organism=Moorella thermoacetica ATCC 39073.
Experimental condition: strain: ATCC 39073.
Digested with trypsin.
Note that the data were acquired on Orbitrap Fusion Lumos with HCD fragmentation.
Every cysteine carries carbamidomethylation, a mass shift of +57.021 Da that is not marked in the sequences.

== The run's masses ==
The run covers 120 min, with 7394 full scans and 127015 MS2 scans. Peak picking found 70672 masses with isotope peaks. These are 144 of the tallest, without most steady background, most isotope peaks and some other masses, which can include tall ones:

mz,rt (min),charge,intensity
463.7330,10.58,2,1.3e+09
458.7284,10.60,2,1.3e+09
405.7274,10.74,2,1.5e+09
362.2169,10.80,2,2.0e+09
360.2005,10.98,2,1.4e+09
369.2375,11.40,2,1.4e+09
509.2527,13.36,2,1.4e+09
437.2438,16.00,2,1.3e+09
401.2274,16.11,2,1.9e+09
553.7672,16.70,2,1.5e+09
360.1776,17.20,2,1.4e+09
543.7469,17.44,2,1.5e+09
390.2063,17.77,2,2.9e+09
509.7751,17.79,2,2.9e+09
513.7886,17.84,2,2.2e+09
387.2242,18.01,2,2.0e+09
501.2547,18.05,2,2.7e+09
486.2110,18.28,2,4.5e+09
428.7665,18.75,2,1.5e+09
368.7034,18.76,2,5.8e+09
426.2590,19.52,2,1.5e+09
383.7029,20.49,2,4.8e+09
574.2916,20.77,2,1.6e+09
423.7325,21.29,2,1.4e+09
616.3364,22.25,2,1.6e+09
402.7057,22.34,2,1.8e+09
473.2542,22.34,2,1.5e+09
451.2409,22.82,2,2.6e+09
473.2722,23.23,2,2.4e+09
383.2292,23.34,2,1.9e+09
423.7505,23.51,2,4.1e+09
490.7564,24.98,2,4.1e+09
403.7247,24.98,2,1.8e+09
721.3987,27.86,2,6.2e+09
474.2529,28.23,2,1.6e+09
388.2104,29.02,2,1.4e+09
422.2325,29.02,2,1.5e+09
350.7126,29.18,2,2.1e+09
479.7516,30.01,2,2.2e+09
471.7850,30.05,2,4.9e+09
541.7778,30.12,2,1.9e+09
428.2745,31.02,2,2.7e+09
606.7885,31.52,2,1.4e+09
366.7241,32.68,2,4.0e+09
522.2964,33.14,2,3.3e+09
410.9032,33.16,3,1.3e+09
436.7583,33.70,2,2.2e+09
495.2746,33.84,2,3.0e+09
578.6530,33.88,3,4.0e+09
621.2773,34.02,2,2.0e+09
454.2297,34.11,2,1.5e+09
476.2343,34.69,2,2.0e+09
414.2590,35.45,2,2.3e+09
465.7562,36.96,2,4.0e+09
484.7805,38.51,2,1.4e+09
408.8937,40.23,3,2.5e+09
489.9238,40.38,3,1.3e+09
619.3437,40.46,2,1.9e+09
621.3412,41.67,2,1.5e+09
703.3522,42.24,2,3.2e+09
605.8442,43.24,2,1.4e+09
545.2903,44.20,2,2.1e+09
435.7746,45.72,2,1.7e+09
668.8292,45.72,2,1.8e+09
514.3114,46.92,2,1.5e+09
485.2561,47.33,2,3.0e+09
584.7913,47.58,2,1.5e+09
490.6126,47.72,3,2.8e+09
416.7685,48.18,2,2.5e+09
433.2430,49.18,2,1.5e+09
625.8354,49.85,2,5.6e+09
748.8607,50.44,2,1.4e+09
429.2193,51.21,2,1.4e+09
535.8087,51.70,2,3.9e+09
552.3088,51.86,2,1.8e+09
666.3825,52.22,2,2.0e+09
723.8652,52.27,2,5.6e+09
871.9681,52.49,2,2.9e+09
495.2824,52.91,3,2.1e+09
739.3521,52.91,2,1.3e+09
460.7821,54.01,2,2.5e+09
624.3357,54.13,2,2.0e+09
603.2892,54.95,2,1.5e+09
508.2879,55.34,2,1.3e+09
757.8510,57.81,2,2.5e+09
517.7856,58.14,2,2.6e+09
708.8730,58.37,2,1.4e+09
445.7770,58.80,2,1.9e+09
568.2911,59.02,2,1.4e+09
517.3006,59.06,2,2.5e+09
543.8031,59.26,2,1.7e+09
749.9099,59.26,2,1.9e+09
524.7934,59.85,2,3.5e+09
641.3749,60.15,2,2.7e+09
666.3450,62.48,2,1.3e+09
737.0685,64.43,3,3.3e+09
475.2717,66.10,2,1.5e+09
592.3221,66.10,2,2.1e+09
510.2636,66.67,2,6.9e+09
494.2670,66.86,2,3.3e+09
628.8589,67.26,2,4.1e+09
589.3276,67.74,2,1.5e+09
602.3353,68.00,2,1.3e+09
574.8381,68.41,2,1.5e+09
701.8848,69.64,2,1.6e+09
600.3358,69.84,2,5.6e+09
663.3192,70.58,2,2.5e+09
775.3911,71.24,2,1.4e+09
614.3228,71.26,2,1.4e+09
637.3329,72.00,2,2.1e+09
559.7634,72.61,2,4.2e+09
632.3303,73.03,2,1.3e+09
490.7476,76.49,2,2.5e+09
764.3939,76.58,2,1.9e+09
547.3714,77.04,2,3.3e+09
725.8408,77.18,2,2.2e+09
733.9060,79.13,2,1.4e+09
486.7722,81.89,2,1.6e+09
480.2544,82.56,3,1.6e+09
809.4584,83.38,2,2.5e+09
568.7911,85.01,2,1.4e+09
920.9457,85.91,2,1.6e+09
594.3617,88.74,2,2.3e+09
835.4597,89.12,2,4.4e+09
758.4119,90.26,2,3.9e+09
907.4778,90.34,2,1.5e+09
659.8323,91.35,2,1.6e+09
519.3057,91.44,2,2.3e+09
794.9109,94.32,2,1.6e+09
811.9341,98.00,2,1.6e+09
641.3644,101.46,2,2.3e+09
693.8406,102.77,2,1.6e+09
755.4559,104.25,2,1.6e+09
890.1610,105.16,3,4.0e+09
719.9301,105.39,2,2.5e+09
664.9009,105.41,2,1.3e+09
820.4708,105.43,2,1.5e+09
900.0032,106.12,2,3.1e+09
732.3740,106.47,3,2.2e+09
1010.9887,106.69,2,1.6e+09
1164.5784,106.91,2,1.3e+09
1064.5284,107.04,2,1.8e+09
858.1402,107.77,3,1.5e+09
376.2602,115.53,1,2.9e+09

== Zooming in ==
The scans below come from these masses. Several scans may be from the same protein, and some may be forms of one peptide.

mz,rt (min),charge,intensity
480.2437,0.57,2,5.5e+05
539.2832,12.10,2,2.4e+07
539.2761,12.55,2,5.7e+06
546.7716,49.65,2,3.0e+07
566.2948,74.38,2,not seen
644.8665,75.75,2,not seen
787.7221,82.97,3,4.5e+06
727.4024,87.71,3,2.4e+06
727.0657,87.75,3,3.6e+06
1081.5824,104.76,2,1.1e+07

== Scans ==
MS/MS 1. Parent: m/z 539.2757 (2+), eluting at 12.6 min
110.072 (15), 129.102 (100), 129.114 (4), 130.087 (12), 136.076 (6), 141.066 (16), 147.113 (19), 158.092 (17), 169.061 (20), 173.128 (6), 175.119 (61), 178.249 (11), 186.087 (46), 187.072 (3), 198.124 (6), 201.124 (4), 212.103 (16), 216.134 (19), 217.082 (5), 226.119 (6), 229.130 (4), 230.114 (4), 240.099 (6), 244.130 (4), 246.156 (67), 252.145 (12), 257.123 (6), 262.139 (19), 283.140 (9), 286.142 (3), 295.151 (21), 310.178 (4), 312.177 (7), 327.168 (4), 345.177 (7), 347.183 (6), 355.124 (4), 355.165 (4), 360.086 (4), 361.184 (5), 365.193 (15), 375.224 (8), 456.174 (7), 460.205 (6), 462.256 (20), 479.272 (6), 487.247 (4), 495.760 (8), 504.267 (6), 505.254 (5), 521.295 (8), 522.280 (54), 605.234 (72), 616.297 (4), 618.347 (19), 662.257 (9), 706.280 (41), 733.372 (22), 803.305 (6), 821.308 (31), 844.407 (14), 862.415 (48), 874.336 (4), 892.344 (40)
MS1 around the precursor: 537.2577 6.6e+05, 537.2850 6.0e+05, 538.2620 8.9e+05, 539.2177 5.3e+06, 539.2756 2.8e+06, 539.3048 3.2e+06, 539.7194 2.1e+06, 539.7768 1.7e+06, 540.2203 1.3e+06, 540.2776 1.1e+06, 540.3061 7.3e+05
Peaks accounted for: {"y1 +K": 147.113, "y2 +D": 262.139, "y3 +L": 375.224, "y4 +S": 462.256, "y6 +GV": 618.347, "y7 +N(+0.98)": 733.372, "y8 +E": 862.415, "y9++ +K": 495.760, "b2 +SK": 216.134, "b3 +E": 345.177, "b4 +N(+0.98)": 460.205, "b6 +GV": 616.297, "y1-H2O": 129.102, "y1-NH3": 130.087, "y2-H2O": 244.130, "y8-H2O": 844.407, "y9-NH3++": 487.247, "b2-H2O": 198.124, "b3-H2O": 327.168}
Call: SKEN(+0.98)GVSLDK - secure, 99%
Source protein: Anthranilate synthase, component II (Moth_1341, Q2RIT5)

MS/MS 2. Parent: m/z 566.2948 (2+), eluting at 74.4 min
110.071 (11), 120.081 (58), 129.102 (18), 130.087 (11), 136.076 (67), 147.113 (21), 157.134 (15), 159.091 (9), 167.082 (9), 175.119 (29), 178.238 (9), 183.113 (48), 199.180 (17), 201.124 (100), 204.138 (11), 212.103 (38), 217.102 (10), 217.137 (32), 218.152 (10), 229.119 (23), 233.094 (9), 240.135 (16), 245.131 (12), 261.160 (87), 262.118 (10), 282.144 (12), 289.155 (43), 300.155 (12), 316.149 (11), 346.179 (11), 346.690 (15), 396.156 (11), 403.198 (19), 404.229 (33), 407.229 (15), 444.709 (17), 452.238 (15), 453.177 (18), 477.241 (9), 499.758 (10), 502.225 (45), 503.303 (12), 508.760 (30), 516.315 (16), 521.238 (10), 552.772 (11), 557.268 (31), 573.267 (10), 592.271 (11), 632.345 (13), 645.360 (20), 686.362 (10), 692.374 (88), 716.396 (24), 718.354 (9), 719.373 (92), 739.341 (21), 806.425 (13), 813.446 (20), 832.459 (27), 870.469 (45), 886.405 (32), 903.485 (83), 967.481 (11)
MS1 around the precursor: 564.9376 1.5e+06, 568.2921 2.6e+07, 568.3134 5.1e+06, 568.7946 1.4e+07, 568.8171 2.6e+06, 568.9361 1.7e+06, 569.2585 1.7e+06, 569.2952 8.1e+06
Peaks accounted for: {"y1 +R": 175.119, "y6": 692.374, "y6++": 346.690, "y8++ +PN": 452.238, "b2 +DL": 229.119, "y5-H2O++": 289.155, "a2": 201.124, "PFT internal": 346.179, "imm(F)": 120.081}
Call: DLPNPFTATR - probable, 90%
Source protein: Anthranilate synthase, component II (Moth_1341, Q2RIT5)

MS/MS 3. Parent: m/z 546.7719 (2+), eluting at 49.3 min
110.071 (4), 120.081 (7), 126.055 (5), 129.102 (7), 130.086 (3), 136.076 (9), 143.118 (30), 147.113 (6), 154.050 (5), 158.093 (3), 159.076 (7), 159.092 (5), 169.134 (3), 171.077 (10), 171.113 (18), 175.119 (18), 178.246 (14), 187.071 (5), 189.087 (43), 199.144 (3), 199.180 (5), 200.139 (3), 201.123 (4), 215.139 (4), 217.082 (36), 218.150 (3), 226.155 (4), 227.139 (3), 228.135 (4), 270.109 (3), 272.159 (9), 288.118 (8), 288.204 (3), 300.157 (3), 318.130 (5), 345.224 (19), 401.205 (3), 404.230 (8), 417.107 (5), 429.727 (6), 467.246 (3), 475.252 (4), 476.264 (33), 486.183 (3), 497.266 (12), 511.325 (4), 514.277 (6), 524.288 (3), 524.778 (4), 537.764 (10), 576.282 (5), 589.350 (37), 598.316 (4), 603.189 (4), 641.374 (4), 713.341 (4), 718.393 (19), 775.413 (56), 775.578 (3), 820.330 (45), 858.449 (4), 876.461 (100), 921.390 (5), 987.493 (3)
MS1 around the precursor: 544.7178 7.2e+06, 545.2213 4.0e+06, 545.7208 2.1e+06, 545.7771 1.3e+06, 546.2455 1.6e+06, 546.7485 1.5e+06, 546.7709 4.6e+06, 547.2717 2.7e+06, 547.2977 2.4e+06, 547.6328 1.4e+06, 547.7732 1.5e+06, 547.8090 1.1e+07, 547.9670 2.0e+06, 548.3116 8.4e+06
Peaks accounted for: {"y1 +R": 175.119, "y2 +L": 288.204, "y3 +G": 345.224, "y4 +M": 476.264, "y5 +L": 589.350, "y6 +E": 718.393, "y7 +G": 775.413, "y8 +T": 876.461, "b2 +SE": 217.082, "b3 +T": 318.130, "y1-NH3": 158.093, "y8-H2O": 858.449, "y8-H2O++": 429.727, "y9-H2O": 987.493, "b5-H2O": 486.183, "a2": 189.087, "parent-H2O++": 537.764, "GL-CO internal": 143.118, "TG internal": 159.076, "GL internal": 171.113, "GE internal": 187.071, "ETG-H2O internal": 270.109, "ETG internal": 288.118, "GEL internal": 300.157, "TGEL internal": 401.205}
Call: SETGELMGLR - secure, 99%
Source protein: Anthranilate synthase, component II (Moth_1341, Q2RIT5)

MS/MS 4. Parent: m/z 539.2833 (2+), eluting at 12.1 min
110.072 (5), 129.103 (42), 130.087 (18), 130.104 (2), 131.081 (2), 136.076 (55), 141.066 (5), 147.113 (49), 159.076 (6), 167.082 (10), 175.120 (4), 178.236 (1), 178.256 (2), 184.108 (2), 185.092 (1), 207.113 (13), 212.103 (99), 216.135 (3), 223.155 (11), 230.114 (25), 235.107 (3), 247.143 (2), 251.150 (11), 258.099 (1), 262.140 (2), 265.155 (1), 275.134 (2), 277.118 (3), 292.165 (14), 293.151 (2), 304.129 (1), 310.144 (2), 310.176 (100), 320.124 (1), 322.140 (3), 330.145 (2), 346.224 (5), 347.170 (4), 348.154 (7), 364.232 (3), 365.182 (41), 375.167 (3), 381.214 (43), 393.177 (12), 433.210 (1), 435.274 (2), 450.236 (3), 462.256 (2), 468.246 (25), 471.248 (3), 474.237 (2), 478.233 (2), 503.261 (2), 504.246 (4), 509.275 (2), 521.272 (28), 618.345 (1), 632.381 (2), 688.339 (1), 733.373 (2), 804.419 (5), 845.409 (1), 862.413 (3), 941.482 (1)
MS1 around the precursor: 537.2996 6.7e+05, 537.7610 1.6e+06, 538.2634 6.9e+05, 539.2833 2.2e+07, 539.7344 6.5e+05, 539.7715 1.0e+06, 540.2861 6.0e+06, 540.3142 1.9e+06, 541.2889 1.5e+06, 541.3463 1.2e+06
Peaks accounted for: {"y1 +K": 147.113, "y2 +D": 262.140, "y4 +SL": 462.256, "y6 +GV": 618.345, "y7 +N(+0.98)": 733.373, "y8 +E": 862.413, "b2 +SK": 216.135, "y1-H2O": 129.103, "y1-NH3": 130.087, "y1-H2O M+1": 130.104}
Call: SKEN(+0.98)GVSLDK - outside chance, 25% or SKENGVSLDK with an M+1 precursor - outside chance, 20%
Deamidation and a 13C precursor both add about 1 Da.
Source protein: Anthranilate synthase, component II (Moth_1341, Q2RIT5), if the peptide is right

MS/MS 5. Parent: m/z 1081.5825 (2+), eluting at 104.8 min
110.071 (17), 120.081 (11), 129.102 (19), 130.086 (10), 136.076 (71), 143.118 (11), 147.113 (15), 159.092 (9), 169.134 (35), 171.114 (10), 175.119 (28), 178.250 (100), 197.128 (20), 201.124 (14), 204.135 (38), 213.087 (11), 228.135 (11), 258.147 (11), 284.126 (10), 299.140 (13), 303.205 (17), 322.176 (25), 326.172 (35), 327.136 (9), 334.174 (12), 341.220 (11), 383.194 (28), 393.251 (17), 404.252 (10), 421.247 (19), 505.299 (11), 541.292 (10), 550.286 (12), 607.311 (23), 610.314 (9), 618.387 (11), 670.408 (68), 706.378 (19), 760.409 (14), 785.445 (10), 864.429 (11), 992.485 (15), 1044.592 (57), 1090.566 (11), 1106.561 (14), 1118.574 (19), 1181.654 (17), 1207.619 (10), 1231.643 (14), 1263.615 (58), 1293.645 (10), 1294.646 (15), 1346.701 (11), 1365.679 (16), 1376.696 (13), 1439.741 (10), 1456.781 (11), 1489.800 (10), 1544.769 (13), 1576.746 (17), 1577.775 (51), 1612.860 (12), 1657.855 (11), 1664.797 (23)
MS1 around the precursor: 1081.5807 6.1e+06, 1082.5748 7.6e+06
Peaks accounted for: {"y1 +K": 147.113, "y2 +G": 204.135, "y3 +V": 303.205, "y4 +T": 404.252, "y5 +T": 505.299, "y6 +L": 618.387, "y10": 1044.592, "y11 +H": 1181.654, "y13 +QF": 1456.781, "y15 +GV": 1612.860, "b3 +(-17.03)-QLP": 322.176, "b4 +V": 421.247, "b5 +E": 550.286, "b6 +G": 607.311, "b7 +V": 706.378, "b10 +QFH": 1118.574, "b14": 1544.769, "b15 +L": 1657.855, "y1-H2O": 129.102, "y1-NH3": 130.086, "y13-NH3": 1439.741, "a2": 197.128, "a4": 393.251, "a10": 1090.566, "TVG internal": 258.147, "PVE internal": 326.172, "PVEG internal": 383.194, "imm(H)": 110.071, "imm(F)": 120.081}
Call: (-17.03)-QLPVEGVQFHPESILTTVGK - secure, 99%
Source protein: Anthranilate synthase, component II (Moth_1341, Q2RIT5)

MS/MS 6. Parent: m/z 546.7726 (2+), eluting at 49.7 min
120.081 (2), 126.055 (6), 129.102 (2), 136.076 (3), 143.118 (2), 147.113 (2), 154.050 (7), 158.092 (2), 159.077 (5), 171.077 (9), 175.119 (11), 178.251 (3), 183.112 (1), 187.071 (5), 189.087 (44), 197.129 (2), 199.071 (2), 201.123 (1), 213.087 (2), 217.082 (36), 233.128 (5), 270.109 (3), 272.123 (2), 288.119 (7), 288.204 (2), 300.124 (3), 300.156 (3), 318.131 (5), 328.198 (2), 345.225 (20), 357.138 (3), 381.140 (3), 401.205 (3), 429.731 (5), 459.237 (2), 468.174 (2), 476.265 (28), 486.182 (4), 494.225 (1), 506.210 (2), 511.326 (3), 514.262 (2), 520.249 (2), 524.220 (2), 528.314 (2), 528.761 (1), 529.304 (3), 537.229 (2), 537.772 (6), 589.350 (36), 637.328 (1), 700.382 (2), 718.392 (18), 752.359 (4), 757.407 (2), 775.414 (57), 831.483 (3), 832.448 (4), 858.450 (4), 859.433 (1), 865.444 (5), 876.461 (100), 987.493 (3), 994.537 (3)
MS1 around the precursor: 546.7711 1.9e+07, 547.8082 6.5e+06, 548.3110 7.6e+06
The same precursor as scan 3 and at about the same time. The peaks in common include scan 3's y1, y2, y3, y4, y5, y6, y7 and y8.
Peaks accounted for: {"y1 +R": 175.119, "y2 +L": 288.204, "y3 +G": 345.225, "y4 +M": 476.265, "y5 +L": 589.350, "y6 +E": 718.392, "y7 +G": 775.414, "y8 +T": 876.461, "b2 +SE": 217.082, "b3 +T": 318.131, "y1-NH3": 158.092, "y3-NH3": 328.198, "y4-NH3": 459.237, "y6-H2O": 700.382, "y7-H2O": 757.407, "y8-H2O": 858.450, "y8-NH3": 859.433, "y8-H2O++": 429.731, "y9-H2O": 987.493, "b2-H2O": 199.071, "b4-H2O": 357.138, "b5-H2O": 486.182, "a2": 189.087, "parent-H2O++": 537.772, "TG internal": 159.077, "GE internal": 187.071, "ETG-H2O internal": 270.109, "ETG internal": 288.119, "GEL internal": 300.156, "TGEL internal": 401.205}
Call: SETGELMGLR - secure, 99%
Source protein: Anthranilate synthase, component II (Moth_1341, Q2RIT5)

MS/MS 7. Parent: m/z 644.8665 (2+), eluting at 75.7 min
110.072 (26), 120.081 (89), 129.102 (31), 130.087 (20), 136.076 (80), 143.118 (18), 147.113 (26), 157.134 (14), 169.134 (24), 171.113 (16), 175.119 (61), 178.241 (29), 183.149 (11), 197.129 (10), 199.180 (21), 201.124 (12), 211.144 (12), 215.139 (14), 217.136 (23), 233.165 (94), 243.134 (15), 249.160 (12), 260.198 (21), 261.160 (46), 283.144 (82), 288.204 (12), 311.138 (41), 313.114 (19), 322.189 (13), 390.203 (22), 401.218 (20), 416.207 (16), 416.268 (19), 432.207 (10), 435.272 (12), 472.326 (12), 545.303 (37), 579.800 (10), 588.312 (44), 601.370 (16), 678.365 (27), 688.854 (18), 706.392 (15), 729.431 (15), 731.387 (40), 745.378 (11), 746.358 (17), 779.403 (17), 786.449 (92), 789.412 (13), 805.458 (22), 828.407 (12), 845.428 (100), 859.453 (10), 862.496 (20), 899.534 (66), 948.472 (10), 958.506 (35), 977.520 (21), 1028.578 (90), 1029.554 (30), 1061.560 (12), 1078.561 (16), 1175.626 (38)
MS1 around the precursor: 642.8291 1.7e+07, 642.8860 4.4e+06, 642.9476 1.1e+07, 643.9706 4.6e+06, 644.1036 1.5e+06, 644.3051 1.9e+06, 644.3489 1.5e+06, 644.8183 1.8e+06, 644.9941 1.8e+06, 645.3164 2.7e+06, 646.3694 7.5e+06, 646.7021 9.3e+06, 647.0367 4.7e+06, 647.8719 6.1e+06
Peaks accounted for: {"y1 +R": 175.119, "y4 +VVV": 472.326, "y5 +E": 601.370, "y6 +Q": 729.431, "y7 +G": 786.449, "y8 +L": 899.534, "y9 +E": 1028.578, "b2 +FL": 261.160, "b3 +E": 390.203, "a2": 233.165, "imm(F)": 120.081}
Call: FLELGQEVVVR - secure, 99%
Source protein: Anthranilate synthase, component II (Moth_1341, Q2RIT5)

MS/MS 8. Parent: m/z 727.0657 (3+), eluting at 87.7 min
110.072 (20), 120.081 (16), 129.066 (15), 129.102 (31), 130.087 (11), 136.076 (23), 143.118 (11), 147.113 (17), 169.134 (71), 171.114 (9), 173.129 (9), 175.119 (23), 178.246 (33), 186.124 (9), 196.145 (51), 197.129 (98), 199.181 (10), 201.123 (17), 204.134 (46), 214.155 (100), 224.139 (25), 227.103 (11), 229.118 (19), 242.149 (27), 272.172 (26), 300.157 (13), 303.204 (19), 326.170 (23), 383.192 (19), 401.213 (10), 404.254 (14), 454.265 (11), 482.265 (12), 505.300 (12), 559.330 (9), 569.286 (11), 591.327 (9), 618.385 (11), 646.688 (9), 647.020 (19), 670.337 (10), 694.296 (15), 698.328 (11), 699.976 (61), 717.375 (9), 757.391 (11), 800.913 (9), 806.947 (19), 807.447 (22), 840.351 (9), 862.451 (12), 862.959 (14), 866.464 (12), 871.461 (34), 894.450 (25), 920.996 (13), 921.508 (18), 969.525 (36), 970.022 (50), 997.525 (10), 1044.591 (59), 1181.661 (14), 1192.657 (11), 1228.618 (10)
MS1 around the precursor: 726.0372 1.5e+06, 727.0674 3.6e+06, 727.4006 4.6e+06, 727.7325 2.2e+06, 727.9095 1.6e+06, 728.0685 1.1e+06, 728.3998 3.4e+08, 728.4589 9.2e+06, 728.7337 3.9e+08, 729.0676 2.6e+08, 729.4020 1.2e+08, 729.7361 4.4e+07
Relative to scan 5, the neutral mass is about 17.02 Da heavier. Shared peaks include that scan's y1, y2, y3, y4, y5, y6, y10 and y11.
Peaks accounted for: {"y1 +K": 147.113, "y2 +G": 204.134, "y3 +V": 303.204, "y4 +T": 404.254, "y5 +T": 505.300, "y6 +L": 618.385, "y10": 1044.591, "y11 +H": 1181.661, "y11++": 591.327, "y15++": 806.947, "y16++ +E": 871.461, "y17++ +V": 920.996, "y18++ +P": 969.525, "y18+++": 646.688, "b2 +QL": 242.149, "y1-H2O": 129.102, "y1-NH3": 130.087, "y2-H2O": 186.124, "y16-H2O++": 862.451, "y16-NH3++": 862.959, "b2-H2O": 224.139, "a2": 214.155, "PVE internal": 326.170, "PVEG internal": 383.192, "PVEGV internal": 482.265, "imm(H)": 110.072, "imm(F)": 120.081, "y18+++ M+1": 647.020, "y15++ M+1": 807.447, "y18++ M+1": 970.022}
Call: QLPVEGVQFHPESILTTVGK - secure, 99%
Source protein: Anthranilate synthase, component II (Moth_1341, Q2RIT5)

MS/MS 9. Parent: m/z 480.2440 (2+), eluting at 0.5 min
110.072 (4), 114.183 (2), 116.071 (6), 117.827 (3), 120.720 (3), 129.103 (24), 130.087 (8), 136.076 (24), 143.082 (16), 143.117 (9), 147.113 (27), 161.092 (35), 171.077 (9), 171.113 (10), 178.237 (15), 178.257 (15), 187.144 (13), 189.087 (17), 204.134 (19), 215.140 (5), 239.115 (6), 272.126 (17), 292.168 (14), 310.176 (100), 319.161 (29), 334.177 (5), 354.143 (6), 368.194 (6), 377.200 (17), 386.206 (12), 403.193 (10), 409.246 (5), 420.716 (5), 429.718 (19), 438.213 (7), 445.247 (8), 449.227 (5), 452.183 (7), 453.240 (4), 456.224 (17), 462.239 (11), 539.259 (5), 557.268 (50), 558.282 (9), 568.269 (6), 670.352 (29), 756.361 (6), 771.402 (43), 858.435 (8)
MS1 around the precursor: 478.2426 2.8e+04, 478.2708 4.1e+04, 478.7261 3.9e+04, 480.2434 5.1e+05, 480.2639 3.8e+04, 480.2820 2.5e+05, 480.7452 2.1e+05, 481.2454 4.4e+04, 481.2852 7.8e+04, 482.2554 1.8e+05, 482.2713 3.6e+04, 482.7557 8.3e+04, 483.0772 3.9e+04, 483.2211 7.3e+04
Peaks accounted for: {"y1 +K": 147.113, "y2 +G": 204.134, "y3 +D": 319.161, "y4 +H": 456.224, "y5 +T": 557.268, "y6 +I": 670.352, "y7 +T": 771.402, "y7++": 386.206, "y8 +S": 858.435, "y8++": 429.718, "b2 +TS": 189.087, "b7": 756.361, "y1-H2O": 129.103, "y1-NH3": 130.087, "y4-H2O": 438.213, "y5-H2O": 539.259, "y7-H2O++": 377.200, "y8-H2O++": 420.716, "b2-H2O": 171.077, "b3-H2O": 272.126, "a2": 161.092, "TI-CO internal": 187.144, "TI internal": 215.140, "TH internal": 239.115, "THD internal": 354.143, "imm(H)": 110.072}
Call: TSTITHDGK - secure, 99%
Source protein: Anthranilate synthase, component II (Moth_1341, Q2RIT5)

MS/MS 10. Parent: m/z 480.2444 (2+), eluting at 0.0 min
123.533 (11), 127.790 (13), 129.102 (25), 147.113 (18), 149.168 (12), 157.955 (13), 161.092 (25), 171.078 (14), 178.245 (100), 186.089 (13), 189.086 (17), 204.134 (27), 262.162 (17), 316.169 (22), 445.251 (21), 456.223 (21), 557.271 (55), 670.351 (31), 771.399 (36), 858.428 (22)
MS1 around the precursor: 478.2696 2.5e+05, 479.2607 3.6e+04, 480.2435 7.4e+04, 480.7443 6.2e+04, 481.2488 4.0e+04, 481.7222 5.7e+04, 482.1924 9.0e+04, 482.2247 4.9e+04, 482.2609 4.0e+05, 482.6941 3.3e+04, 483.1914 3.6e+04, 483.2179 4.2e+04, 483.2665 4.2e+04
The same precursor as scan 9 and at about the same time. Shared peaks include that scan's b2, y1, y2, y4, y5, y6, y7 and y8.
Peaks accounted for: {"y1 +K": 147.113, "y2 +G": 204.134, "y4 +HD": 456.223, "y5 +T": 557.271, "y6 +I": 670.351, "y7 +T": 771.399, "y8 +S": 858.428, "b2 +TS": 189.086, "y1-H2O": 129.102, "b2-H2O": 171.078, "a2": 161.092}
Call: TSTITHDGK - secure, 99%
Source protein: Anthranilate synthase, component II (Moth_1341, Q2RIT5)

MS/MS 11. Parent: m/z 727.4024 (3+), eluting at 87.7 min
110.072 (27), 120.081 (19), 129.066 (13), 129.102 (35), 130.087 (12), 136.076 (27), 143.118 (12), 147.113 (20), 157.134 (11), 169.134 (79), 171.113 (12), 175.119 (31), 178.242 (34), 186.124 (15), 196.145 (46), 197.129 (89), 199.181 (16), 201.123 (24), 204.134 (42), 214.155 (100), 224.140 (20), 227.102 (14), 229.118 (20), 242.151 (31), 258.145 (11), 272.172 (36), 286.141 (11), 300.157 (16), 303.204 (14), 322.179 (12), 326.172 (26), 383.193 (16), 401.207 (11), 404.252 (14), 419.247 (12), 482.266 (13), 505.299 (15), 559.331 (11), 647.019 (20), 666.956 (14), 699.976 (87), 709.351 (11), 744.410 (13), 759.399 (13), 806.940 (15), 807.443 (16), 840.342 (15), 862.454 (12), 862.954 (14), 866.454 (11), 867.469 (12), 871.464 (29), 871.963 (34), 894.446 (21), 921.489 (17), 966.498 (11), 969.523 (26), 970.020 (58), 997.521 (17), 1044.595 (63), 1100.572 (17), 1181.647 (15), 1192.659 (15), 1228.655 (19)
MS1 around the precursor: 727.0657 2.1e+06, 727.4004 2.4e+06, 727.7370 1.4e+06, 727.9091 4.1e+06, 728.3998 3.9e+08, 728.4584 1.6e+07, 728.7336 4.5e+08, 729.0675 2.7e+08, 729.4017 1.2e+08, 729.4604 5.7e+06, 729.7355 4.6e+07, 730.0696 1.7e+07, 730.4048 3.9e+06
Peaks accounted for: {"y1 +K": 147.113, "y2 +G": 204.134, "y3 +V": 303.204, "y4 +T": 404.252, "y5 +T": 505.299, "y10": 1044.595, "y11 +H": 1181.647, "y15++": 806.940, "y16++ +E": 871.464, "y18++ +PV": 969.523, "b2 +QL": 242.151, "y1-H2O": 129.102, "y1-NH3": 130.087, "y2-H2O": 186.124, "y16-H2O++": 862.454, "y16-NH3++": 862.954, "b2-H2O": 224.140, "b3-NH3": 322.179, "a2": 214.155, "TVG internal": 258.145, "VEG internal": 286.141, "PVE internal": 326.172, "PVEG internal": 383.193, "PVEGV internal": 482.266, "imm(H)": 110.072, "imm(F)": 120.081, "y15++ M+1": 807.443, "y16++ M+1": 871.963, "y18++ M+1": 970.020}
Call: QLPVEGVQFHPESILTTVGK with an M+1 precursor - secure, 99%
Source protein: Anthranilate synthase, component II (Moth_1341, Q2RIT5)

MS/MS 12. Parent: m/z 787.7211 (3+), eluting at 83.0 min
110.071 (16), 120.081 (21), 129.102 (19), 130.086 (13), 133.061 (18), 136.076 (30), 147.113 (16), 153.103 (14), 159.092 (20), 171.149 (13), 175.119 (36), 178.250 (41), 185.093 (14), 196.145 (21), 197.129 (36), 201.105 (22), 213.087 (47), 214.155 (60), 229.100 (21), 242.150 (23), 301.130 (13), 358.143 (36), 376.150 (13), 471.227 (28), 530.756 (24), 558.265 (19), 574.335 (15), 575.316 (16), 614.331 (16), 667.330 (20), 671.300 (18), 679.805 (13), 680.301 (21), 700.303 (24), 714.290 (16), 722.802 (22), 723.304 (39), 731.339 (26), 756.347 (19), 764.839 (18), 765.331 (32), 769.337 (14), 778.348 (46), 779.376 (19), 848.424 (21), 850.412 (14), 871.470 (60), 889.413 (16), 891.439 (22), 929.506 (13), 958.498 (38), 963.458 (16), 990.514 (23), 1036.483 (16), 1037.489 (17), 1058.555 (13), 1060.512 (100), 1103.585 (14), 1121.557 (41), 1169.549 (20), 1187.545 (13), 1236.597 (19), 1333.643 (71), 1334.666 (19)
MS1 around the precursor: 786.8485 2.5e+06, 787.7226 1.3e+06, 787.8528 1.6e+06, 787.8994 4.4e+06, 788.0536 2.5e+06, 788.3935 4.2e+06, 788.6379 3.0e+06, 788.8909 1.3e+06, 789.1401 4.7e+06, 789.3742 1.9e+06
Peaks accounted for: {"y1 +R": 175.119, "y5": 575.316, "y7 +CL": 848.424, "y8 +D": 963.458, "y9 +P": 1060.512, "y9++": 530.756, "b2 +YH": 301.130, "b5 +SLI": 614.331, "b10-H2O": 1169.549, "imm(H)": 110.071, "imm(Y)": 136.076}
Call: YHSLIVDEETLPDCLEVTAR with an M+1 precursor - probable, 90%
Source protein: Anthranilate synthase, component II (Moth_1341, Q2RIT5)

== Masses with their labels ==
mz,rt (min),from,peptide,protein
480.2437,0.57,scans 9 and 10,TSTITHDGK,"Anthranilate synthase, component II (Q2RIT5)"
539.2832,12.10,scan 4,SKEN(+0.98)GVSLDK (only a guess),"Anthranilate synthase, component II (Q2RIT5), if the peptide is right"
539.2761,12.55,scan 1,SKEN(+0.98)GVSLDK,"Anthranilate synthase, component II (Q2RIT5)"
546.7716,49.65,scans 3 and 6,SETGELMGLR,"Anthranilate synthase, component II (Q2RIT5)"
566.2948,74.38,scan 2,DLPNPFTATR,"Anthranilate synthase, component II (Q2RIT5)"
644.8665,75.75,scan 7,FLELGQEVVVR,"Anthranilate synthase, component II (Q2RIT5)"
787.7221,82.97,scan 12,YHSLIVDEETLPDCLEVTAR with an M+1 precursor,"Anthranilate synthase, component II (Q2RIT5)"
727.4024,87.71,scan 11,QLPVEGVQFHPESILTTVGK with an M+1 precursor,"Anthranilate synthase, component II (Q2RIT5)"
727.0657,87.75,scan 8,QLPVEGVQFHPESILTTVGK,"Anthranilate synthase, component II (Q2RIT5)"
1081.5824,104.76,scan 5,(-17.03)-QLPVEGVQFHPESILTTVGK,"Anthranilate synthase, component II (Q2RIT5)"

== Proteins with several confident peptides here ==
- Scans 1, 2, 3, 5, 6, 7, 8, 9, 10, 11 and 12: 7 peptides of Anthranilate synthase, component II (Moth_1341, Q2RIT5). These scans cover residues 19-29, 104-112, 117-156, 159-178 and 195-204 of its 204 residues. Scan 4 may belong here too.